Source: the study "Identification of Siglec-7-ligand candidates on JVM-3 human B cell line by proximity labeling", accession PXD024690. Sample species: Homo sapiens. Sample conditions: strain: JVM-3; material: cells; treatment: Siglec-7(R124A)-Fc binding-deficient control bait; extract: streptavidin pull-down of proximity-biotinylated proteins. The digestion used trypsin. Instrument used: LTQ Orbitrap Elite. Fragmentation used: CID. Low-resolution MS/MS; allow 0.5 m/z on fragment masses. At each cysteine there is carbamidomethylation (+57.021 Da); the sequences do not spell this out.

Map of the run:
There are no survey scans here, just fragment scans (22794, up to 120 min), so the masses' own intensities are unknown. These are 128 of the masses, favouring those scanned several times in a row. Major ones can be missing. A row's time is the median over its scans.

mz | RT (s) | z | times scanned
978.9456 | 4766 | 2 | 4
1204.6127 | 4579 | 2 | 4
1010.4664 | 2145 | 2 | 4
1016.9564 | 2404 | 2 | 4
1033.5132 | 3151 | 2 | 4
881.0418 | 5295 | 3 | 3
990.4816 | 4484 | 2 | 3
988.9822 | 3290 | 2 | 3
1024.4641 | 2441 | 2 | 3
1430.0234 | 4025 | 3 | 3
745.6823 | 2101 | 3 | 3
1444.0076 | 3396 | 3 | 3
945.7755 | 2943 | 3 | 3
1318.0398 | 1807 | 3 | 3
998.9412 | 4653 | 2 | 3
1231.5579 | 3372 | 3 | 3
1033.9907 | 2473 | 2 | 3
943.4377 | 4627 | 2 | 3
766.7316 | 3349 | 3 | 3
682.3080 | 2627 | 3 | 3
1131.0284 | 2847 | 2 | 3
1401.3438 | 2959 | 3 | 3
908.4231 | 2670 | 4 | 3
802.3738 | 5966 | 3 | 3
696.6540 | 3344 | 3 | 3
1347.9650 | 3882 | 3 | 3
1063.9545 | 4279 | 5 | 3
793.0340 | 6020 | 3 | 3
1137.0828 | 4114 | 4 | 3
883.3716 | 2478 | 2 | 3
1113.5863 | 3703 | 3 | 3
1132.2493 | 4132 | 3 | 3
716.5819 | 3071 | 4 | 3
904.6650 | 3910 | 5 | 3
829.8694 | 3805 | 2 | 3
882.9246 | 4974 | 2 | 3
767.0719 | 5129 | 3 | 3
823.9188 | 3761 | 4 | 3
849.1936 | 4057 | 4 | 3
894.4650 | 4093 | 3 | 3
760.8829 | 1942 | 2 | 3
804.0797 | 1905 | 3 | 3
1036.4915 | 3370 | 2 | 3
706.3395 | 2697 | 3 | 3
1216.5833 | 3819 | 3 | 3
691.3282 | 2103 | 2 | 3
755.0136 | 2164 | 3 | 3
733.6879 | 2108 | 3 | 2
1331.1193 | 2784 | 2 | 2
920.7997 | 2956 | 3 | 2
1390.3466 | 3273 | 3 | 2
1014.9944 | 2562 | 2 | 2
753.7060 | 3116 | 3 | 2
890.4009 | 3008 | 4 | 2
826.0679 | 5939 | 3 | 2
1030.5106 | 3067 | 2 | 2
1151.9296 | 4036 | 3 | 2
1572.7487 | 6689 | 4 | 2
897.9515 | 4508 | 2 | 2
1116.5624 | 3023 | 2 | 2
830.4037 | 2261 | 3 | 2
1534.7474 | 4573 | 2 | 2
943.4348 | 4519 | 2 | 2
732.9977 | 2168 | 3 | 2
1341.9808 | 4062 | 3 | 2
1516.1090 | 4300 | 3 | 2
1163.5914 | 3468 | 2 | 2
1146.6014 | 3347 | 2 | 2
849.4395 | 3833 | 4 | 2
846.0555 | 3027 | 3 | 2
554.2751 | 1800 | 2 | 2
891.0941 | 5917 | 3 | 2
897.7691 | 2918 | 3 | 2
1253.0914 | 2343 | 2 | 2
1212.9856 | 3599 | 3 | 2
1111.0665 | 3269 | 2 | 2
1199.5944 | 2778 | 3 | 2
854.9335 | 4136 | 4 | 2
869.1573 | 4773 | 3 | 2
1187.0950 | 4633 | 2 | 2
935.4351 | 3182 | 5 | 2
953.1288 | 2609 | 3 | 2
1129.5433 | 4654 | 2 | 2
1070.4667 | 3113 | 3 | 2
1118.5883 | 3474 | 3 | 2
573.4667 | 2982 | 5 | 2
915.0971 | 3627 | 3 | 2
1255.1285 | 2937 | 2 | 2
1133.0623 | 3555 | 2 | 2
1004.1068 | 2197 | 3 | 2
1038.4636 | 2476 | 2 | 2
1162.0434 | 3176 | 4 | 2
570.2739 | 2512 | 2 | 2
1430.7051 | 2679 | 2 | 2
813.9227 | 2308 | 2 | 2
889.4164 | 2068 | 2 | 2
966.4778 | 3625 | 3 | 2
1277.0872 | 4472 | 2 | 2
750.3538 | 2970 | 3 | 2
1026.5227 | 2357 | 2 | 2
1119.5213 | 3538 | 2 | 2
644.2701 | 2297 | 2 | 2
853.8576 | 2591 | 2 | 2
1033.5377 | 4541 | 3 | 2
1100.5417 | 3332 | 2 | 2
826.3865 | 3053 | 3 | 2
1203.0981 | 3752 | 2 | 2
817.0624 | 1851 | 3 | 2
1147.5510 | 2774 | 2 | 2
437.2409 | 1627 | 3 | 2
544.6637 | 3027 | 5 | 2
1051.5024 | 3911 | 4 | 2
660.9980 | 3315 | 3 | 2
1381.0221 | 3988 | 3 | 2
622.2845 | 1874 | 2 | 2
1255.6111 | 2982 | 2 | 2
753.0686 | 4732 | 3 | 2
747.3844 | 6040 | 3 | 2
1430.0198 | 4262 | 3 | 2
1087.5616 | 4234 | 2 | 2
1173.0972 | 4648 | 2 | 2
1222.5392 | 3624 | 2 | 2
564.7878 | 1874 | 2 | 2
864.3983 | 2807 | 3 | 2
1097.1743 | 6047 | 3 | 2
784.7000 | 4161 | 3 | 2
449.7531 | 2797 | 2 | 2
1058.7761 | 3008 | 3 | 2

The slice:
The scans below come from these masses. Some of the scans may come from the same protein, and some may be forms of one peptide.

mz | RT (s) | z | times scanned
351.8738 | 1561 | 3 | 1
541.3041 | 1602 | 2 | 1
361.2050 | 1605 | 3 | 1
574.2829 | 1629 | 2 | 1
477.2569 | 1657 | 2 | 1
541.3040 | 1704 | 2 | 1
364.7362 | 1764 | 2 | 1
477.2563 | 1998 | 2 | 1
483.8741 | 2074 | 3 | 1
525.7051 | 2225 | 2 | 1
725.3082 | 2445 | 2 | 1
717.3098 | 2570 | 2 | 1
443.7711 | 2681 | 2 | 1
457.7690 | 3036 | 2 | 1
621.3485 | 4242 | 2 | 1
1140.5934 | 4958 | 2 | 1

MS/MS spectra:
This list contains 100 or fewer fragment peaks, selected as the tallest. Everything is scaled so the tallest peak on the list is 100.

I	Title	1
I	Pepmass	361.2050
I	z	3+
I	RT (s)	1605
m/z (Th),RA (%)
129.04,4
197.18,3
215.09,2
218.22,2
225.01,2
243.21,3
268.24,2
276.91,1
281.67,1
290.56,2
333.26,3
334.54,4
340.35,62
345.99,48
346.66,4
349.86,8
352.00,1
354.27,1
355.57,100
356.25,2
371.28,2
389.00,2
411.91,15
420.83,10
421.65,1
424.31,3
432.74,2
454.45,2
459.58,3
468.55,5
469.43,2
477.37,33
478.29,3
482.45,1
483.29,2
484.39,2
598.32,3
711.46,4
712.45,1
Proposed peptide: KIEIS[Formyl]QHAK (probable)
From: Large ribosomal subunit protein eL43 (RPL37A, P61513)
Ion assignments:
ion	m/z
b3	371.28
y7-H2O++	411.91
y7++	420.83
b7++	432.74
y8++	477.37
y4	483.29
b4	484.39
y5	598.32
y6	711.46
y6 13C	712.45

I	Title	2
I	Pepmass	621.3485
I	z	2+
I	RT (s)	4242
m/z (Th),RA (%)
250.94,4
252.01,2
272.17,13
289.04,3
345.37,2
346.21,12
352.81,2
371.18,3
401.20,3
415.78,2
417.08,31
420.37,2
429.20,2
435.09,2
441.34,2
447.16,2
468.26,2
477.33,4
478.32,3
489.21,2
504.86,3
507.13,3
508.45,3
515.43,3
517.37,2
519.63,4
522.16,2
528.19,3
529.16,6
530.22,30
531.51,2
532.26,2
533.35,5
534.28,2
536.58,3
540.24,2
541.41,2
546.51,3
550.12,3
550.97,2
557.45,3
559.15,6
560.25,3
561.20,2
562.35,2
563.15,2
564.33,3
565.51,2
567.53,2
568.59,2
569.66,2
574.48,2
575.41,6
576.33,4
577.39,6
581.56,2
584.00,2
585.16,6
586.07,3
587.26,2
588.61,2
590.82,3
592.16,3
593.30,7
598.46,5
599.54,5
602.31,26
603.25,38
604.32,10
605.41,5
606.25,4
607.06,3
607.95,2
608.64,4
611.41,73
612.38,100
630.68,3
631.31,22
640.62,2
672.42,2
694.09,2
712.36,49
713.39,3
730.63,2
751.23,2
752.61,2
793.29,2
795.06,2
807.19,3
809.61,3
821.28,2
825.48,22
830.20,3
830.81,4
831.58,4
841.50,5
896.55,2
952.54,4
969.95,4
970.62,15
Proposed peptide: [Formyl]-LFGALTPLEPR (probable)
From: AP-3 complex subunit delta-1 (AP3D1, O14617)
Ion assignments:
ion	m/z
y2	272.17
b3	346.21
y3	401.20
b4	417.08
b5	530.22
y5-H2O	593.30
y5	611.41
precursor-H2O++	612.38
b6	631.31
y6	712.36
y6 13C	713.39
y7	825.48
b8	841.50
y8	896.55
b9-H2O	952.54
b9	970.62

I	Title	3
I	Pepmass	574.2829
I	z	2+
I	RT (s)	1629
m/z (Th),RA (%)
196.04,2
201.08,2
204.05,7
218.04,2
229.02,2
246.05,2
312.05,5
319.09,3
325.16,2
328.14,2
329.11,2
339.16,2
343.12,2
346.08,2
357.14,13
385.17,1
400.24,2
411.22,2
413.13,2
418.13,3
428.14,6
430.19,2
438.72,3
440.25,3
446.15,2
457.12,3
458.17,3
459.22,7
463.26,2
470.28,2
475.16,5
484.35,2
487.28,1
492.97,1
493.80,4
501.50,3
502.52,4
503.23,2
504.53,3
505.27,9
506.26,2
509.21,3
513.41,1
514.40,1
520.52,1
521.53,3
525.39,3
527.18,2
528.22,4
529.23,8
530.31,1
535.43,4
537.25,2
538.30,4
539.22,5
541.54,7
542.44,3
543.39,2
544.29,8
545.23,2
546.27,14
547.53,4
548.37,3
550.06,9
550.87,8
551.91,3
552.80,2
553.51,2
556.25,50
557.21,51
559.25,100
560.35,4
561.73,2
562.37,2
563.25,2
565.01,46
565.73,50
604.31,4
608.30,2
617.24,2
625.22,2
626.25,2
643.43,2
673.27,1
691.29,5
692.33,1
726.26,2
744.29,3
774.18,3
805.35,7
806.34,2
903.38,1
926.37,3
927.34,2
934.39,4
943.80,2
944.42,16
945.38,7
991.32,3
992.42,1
Proposed peptide: [Formyl]-KGENSVSVDGK (favoured) / K[Formyl]GENSVSVDGK (outside chance)
The peaks do not settle the modification site.
From: AP-3 complex subunit delta-1 (AP3D1, O14617)
Ion assignments, assuming the first:
ion	m/z
y2	204.05
y3	319.09
b7-NH3++ or b7-H2O++	357.14
y4	418.13
b4-NH3	440.25
b4	457.12
y5	505.27
y5 13C	506.26
b5	544.29
b5 13C	545.23
precursor-H2O++	565.73
y6	604.31
b6-NH3	626.25
y7	691.29
y7 13C	692.33
y8	805.35
y8 13C	806.34
b9-H2O	926.37
y9	934.39
b9	944.42
b9 13C	945.38

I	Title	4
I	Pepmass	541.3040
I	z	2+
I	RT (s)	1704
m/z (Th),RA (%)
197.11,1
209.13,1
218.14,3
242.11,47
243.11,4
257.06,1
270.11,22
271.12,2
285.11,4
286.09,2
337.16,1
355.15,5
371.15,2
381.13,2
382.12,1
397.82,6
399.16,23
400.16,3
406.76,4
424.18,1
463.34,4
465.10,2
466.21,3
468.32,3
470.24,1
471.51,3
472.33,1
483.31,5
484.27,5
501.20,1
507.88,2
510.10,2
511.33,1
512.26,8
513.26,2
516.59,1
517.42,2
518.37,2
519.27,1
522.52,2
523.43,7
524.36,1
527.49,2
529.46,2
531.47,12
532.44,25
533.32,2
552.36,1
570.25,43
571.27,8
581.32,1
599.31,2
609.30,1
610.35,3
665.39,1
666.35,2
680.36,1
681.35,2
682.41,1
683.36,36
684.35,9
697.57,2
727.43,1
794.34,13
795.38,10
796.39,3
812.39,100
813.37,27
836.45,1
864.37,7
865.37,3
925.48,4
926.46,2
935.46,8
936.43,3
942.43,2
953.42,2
Proposed peptide: [Formyl]-KIEISQHAK (favoured) / K[Formyl]IEISQHAK (outside chance)
The peaks do not settle the modification site.
From: Large ribosomal subunit protein eL43 (RPL37A, P61513)
Ion assignments, assuming the first:
ion	m/z
y2	218.14
a2	242.11
b2	270.11
y3	355.15
b3	399.16
b3 13C	400.16
y7++	406.76
y8++	463.34
y4-NH3	466.21
y4	483.31
b4	512.26
b4 13C	513.26
precursor-H2O++	532.44
y5	570.25
y5 13C	571.27
b5	599.31
y6-NH3	666.35
y6	683.36
y6 13C	684.35
y7-H2O	794.34
y7	812.39
y7 13C	813.37
b7	864.37
b7 13C	865.37
y8	925.48
y8 13C	926.46
b8	935.46
b8 13C	936.43

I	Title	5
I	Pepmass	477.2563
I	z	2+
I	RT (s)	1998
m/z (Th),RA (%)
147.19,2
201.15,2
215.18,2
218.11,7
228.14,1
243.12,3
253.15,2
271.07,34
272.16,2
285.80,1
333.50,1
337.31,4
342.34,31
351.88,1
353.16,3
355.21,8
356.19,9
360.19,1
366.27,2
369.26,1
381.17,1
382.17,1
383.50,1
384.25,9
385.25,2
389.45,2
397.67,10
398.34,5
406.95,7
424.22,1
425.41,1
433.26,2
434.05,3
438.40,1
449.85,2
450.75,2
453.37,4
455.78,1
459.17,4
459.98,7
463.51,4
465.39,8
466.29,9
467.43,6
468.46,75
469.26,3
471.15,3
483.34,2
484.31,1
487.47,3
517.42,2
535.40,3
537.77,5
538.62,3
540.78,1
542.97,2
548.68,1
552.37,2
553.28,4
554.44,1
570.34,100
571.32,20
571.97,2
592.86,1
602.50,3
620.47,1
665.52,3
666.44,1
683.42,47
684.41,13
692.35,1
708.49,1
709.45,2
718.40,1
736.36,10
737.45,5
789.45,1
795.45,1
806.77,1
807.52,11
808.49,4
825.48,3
Proposed peptide: [Formyl]-IEISQHAK (probable)
From: Large ribosomal subunit protein eL43 (RPL37A, P61513)
Ion assignments:
ion	m/z
y2	218.11
a2	243.12
b2	271.07
y3-H2O	337.31
y6++	342.34
y3	355.21
a3	356.19
b3	384.25
b3 13C	385.25
y7-H2O++	397.67
b4-H2O	453.37
y4-NH3	466.29
precursor-H2O++	468.46
b4	471.15
y5-NH3	553.28
y5-NH3 13C	554.44
y5	570.34
y5 13C	571.32
y6	683.42
y6 13C	684.41
b6	736.36
b6 13C	737.45
b7	807.52
b7 13C	808.49

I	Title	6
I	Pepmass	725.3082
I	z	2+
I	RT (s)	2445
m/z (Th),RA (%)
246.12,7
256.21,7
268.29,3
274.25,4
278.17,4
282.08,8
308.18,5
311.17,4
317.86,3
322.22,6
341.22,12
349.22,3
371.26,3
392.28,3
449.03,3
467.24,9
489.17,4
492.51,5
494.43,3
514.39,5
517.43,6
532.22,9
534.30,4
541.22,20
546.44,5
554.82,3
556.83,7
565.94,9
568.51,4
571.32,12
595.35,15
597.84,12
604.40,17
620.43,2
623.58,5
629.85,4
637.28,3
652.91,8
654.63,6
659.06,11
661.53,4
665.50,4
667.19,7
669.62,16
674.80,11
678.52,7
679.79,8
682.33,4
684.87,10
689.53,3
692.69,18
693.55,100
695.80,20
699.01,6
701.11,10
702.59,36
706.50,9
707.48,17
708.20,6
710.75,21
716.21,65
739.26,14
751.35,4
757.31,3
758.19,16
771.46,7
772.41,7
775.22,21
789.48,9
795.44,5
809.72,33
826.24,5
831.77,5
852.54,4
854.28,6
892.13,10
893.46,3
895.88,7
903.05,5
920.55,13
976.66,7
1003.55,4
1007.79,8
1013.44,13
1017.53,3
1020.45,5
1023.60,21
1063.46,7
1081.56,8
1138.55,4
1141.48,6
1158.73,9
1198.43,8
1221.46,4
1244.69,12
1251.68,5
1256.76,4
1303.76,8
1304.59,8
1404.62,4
Proposed peptide: [Formyl]-AVGIWHCGSCM[Oxidation]K (favoured)
From: Large ribosomal subunit protein eL43 (RPL37A, P61513), if the peptide is right
Ion assignments:
ion	m/z
b3	256.21
a4	341.22
y8-H2O++	532.22
y4	541.22
y9++	597.84
precursor-H2O++	716.21
y6	758.19
b7	852.54
y8-H2O	1063.46
b10-H2O	1138.55

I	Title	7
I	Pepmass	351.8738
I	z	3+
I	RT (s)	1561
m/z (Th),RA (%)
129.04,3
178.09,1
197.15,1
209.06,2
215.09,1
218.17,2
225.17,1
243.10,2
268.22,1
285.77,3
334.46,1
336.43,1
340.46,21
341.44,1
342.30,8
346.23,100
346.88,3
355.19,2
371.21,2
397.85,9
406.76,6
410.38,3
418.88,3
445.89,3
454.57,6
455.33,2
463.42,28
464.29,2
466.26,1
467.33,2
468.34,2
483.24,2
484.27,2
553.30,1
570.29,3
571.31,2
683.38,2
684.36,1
Proposed peptide: unknown

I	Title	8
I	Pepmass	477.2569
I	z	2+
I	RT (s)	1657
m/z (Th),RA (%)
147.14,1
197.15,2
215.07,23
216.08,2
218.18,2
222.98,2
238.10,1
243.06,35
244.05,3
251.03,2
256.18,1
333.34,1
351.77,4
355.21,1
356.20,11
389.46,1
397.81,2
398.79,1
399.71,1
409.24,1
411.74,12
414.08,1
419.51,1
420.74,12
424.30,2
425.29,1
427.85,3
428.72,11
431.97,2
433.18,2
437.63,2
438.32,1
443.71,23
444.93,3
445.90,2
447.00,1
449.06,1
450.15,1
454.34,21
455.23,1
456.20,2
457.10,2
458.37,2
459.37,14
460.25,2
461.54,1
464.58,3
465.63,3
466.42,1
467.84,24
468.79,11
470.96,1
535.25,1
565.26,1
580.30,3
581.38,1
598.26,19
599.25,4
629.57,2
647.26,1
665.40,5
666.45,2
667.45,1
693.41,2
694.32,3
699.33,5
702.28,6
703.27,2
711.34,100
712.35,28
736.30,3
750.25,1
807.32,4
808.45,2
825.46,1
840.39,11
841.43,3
Against scan 1, this peptide measures about 128.09 Da lighter. Recurring here: scan 1's y5, y6 and y7++. Shifted by that mass: that scan's b3 to 243.06 (b2 here), b4 to 356.20 (b3 here).
Proposed peptide: IEIS[Formyl]QHAK (probable)
From: Large ribosomal subunit protein eL43 (RPL37A, P61513)
Ion assignments:
ion	m/z
a2	215.07
b2	243.06
b3	356.20
y7-H2O++	411.74
y7++	420.74
y5-H2O	580.30
y5-H2O 13C	581.38
y5	598.26
b5	599.25
y6-H2O	693.41
y6-NH3	694.32
y6	711.34
y6 13C	712.35
b6	736.30
b7	807.32
b7 13C	808.45
y7	840.39
y7 13C	841.43

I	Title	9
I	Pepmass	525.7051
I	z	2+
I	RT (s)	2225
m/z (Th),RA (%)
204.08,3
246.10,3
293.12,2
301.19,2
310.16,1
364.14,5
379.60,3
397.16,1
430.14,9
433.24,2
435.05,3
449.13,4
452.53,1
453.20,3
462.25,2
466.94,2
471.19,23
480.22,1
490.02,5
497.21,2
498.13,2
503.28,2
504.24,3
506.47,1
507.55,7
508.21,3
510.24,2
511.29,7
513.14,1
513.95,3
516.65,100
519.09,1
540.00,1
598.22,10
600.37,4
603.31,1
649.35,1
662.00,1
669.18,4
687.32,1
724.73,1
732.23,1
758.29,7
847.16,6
Proposed peptide: [Formyl]-YTCSFCGK (probable)
From: Large ribosomal subunit protein eL43 (RPL37A, P61513) (or a close relative)
Ion assignments:
ion	m/z
y2	204.08
b2	293.12
y3	364.14
y6++	379.60
y7++	430.14
b3-H2O	435.05
b3	453.20
y4	511.29
precursor-H2O++	516.65
y5	598.22
b5-H2O	669.18
y6	758.29
b6	847.16

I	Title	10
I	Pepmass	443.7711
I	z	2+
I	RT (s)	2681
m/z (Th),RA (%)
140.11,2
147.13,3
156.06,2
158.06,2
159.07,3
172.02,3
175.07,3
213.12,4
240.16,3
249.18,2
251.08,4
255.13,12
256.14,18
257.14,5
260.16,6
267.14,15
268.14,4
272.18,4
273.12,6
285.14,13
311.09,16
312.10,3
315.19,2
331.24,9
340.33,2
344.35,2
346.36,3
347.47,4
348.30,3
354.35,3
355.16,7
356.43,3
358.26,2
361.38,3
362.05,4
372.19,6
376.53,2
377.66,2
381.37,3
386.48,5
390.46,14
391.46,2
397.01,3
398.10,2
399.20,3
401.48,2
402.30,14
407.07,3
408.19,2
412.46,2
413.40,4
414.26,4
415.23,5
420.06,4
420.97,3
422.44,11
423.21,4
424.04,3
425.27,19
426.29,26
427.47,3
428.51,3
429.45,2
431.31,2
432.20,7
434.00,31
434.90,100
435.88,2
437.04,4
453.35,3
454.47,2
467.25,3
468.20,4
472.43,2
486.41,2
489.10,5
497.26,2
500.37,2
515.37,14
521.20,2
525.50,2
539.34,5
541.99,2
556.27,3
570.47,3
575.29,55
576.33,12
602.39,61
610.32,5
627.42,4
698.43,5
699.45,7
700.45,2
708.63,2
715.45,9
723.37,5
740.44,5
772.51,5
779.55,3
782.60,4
Proposed peptide: NGLSLAALK (secure)
From: Histone H1.5 (H1-5, P16401)
Ion assignments:
ion	m/z
y1	147.13
b2	172.02
y2	260.16
b3-H2O	267.14
b3	285.14
y3	331.24
b4-NH3	355.16
b4	372.19
y4	402.30
precursor-H2O++	434.90
b5-H2O	467.25
b5-NH3	468.20
y5	515.37
b6	556.27
y6	602.39
b7-NH3	610.32
b7	627.42
y7-NH3	698.43
y7	715.45
b8-NH3	723.37
b8	740.44
y8	772.51

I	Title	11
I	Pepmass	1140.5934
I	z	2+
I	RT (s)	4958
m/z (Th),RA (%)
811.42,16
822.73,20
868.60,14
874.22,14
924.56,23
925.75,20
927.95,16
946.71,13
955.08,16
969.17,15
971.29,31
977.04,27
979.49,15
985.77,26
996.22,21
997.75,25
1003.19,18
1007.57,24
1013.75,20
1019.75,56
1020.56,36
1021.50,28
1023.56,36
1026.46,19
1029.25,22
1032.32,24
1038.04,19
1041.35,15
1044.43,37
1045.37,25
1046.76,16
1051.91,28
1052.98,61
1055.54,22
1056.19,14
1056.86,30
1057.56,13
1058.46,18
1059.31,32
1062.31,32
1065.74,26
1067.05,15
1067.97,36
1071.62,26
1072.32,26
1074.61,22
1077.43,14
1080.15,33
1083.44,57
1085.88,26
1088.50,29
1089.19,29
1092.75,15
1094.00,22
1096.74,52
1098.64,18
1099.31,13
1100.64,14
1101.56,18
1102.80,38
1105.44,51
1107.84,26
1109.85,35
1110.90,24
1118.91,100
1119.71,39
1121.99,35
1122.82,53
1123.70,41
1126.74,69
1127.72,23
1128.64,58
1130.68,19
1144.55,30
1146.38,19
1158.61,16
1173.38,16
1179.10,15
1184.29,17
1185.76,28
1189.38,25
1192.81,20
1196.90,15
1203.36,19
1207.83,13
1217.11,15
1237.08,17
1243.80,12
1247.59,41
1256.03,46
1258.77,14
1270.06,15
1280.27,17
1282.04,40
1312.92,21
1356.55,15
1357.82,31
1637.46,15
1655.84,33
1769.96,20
Proposed peptide: unassigned

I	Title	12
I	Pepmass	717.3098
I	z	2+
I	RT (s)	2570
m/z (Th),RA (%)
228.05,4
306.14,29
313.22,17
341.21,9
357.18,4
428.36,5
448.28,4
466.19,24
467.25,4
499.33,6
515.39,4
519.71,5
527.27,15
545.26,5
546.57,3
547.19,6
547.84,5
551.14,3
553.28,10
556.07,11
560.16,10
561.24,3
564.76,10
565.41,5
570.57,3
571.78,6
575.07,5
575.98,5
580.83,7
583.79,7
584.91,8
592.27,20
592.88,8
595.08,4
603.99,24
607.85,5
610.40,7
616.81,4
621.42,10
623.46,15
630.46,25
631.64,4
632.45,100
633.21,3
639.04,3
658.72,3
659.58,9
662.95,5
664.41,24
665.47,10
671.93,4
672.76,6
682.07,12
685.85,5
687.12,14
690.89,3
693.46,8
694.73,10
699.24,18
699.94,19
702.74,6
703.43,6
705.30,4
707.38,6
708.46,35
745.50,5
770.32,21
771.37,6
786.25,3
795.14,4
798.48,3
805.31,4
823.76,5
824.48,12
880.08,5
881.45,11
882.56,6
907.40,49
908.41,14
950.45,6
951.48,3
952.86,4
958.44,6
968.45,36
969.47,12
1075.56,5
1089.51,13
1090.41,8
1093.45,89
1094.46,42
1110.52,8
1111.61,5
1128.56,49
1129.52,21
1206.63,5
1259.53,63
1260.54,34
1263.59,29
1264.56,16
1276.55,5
Proposed peptide: unknown

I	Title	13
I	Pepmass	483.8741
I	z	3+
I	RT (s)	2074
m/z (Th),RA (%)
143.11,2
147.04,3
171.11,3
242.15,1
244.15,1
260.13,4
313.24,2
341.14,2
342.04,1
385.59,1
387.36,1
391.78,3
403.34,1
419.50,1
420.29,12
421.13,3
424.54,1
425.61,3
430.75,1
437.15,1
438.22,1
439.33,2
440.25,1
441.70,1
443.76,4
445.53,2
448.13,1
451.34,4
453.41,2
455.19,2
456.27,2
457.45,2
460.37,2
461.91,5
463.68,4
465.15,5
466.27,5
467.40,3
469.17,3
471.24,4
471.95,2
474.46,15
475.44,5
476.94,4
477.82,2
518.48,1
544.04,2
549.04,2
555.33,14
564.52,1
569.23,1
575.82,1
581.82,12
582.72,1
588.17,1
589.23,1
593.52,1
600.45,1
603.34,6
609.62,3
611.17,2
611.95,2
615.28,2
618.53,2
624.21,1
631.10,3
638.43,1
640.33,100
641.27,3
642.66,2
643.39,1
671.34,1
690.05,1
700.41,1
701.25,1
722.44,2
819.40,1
Proposed peptide: AVGIWHCGS[Formyl]CM[Oxidation]K (favoured) / AVGIWH[Oxidation]CGS[Formyl]CMK (outside chance) / AVGIWHCGSCM[Oxidation]K[Formyl] (outside chance)
The peaks do not settle the modification site.
From: Large ribosomal subunit protein eL43 (RPL37A, P61513)
Ion assignments, assuming the first:
ion	m/z
a2	143.11
y1	147.04
b2	171.11
b4	341.14
y8++	555.33
y10++	640.33

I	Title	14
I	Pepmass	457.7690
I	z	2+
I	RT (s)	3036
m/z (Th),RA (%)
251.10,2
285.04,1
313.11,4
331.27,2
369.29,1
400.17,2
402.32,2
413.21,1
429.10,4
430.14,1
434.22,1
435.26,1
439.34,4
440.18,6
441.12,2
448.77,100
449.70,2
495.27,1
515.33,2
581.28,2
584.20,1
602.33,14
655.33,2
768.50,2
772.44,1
Relative to scan 10, this peptide measures about 28.00 Da heavier. Recurring here: scan 10's y3, y5 and y6. Shifted by that mass: that scan's b3 to 313.11, b4 to 400.17, b7 to 655.33, b8 to 768.50.
Proposed peptide: [Formyl]-NGLSLAALK (probable)
From: Histone H1.5 (H1-5, P16401)
Ion assignments:
ion	m/z
b3	313.11
y3	331.27
b4	400.17
precursor-H2O++	448.77
y5	515.33
y6	602.33
b7	655.33
b8	768.50

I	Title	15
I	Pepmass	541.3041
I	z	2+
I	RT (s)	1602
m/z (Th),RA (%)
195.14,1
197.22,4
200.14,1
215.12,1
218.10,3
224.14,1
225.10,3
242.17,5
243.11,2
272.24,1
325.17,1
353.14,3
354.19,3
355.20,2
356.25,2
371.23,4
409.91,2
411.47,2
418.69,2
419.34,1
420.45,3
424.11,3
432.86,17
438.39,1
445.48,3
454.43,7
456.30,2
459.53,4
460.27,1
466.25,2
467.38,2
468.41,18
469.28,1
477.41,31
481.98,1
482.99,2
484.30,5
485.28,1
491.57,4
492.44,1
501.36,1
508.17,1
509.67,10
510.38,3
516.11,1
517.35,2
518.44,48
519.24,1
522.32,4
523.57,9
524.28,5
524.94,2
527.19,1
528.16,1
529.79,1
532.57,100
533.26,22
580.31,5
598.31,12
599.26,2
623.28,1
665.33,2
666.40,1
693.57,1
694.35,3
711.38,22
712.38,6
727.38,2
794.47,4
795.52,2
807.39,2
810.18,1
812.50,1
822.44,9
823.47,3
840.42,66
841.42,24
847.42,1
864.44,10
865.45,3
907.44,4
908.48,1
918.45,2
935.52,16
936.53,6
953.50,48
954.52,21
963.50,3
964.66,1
The same neutral mass as scan 1, at another charge and at about the same time. The peaks in common include that scan's b3, b4, b7++, y5, y6 and y8++.
Proposed peptide: KIEIS[Formyl]QHAK (probable)
From: Large ribosomal subunit protein eL43 (RPL37A, P61513)
Ion assignments:
ion	m/z
y2	218.10
b2-NH3	225.10
b2	242.17
b3-H2O	353.14
b3	371.23
b7++	432.86
b8++ or y8-H2O++	468.41
y8++	477.41
b4	484.30
b4 13C	485.28
precursor-H2O++	532.57
precursor-NH3++	533.26
y5-H2O	580.31
y5	598.31
y6-NH3	694.35
y6	711.38
y6 13C	712.38
b6	727.38
y7-H2O	822.44
y7	840.42
y7 13C	841.42
b7	864.44
b7 13C	865.45
b8	935.52
y8	953.50
y8 13C	954.52

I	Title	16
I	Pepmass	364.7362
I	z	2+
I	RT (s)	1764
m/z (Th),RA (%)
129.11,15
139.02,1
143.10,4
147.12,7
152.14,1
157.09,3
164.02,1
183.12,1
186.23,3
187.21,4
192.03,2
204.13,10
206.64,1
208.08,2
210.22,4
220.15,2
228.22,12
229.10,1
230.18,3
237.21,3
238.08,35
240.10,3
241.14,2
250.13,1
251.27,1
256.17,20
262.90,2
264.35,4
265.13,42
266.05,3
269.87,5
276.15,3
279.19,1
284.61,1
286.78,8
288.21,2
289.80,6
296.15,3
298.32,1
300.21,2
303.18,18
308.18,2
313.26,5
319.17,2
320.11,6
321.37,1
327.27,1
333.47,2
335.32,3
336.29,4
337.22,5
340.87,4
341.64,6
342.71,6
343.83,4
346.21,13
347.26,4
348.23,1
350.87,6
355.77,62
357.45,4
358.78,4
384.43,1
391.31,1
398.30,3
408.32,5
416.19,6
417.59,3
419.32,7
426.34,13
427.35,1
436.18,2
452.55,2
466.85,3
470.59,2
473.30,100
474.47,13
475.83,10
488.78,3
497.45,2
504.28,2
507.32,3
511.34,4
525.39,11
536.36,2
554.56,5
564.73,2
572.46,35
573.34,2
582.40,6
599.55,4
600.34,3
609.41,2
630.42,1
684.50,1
Proposed peptide: [Formyl]-KVGIVGK (probable)
From: Large ribosomal subunit protein eL43 (RPL37A, P61513)
Ion assignments:
ion	m/z
a1 or y1-H2O	129.11
y1	147.12
b1	157.09
y2	204.13
a2	228.22
b2-H2O	238.08
b2	256.17
b3-NH3	296.15
y3	303.18
b3	313.26
precursor-H2O++	355.77
b4-H2O	408.32
b4	426.34
b4 13C	427.35
y5	473.30
y5 13C	474.47
b5-H2O	507.32
b5	525.39
y6	572.46
y6 13C	573.34
b6	582.40

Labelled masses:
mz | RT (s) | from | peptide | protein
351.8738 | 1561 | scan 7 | unknown | -
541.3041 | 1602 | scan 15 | KIEIS[Formyl]QHAK | RPL37A
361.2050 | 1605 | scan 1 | KIEIS[Formyl]QHAK | RPL37A
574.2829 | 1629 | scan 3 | [Formyl]-KGENSVSVDGK (site uncertain) | AP3D1
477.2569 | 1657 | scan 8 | IEIS[Formyl]QHAK | RPL37A
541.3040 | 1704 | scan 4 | [Formyl]-KIEISQHAK (site uncertain) | RPL37A
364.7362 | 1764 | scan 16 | [Formyl]-KVGIVGK | RPL37A
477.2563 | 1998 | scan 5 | [Formyl]-IEISQHAK | RPL37A
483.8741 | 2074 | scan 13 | AVGIWHCGS[Formyl]CM[Oxidation]K (site uncertain) | RPL37A
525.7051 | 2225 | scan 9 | [Formyl]-YTCSFCGK | RPL37A (or a close relative)
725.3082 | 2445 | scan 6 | [Formyl]-AVGIWHCGSCM[Oxidation]K (uncertain) | RPL37A, if the peptide is right
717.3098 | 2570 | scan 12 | unknown | -
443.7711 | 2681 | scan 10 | NGLSLAALK | H1-5
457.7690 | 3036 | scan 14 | [Formyl]-NGLSLAALK | H1-5
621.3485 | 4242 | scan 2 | [Formyl]-LFGALTPLEPR | AP3D1
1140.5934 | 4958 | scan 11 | unknown | -

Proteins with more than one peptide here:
- Scans 1, 4, 5, 8, 9, 13, 15 and 16: 5 peptides of Large ribosomal subunit protein eL43 (RPL37A, P61513). These scans cover residues 7-13, 28-44 and 51-62 of its 92 residues. 1 of the peptides could also come from a close relative. Scan 6 may belong here too.
- Scans 2 and 3: 2 peptides of AP-3 complex subunit delta-1 (AP3D1, O14617). These scans cover residues 244-254 and 1122-1132 of its 1153 residues.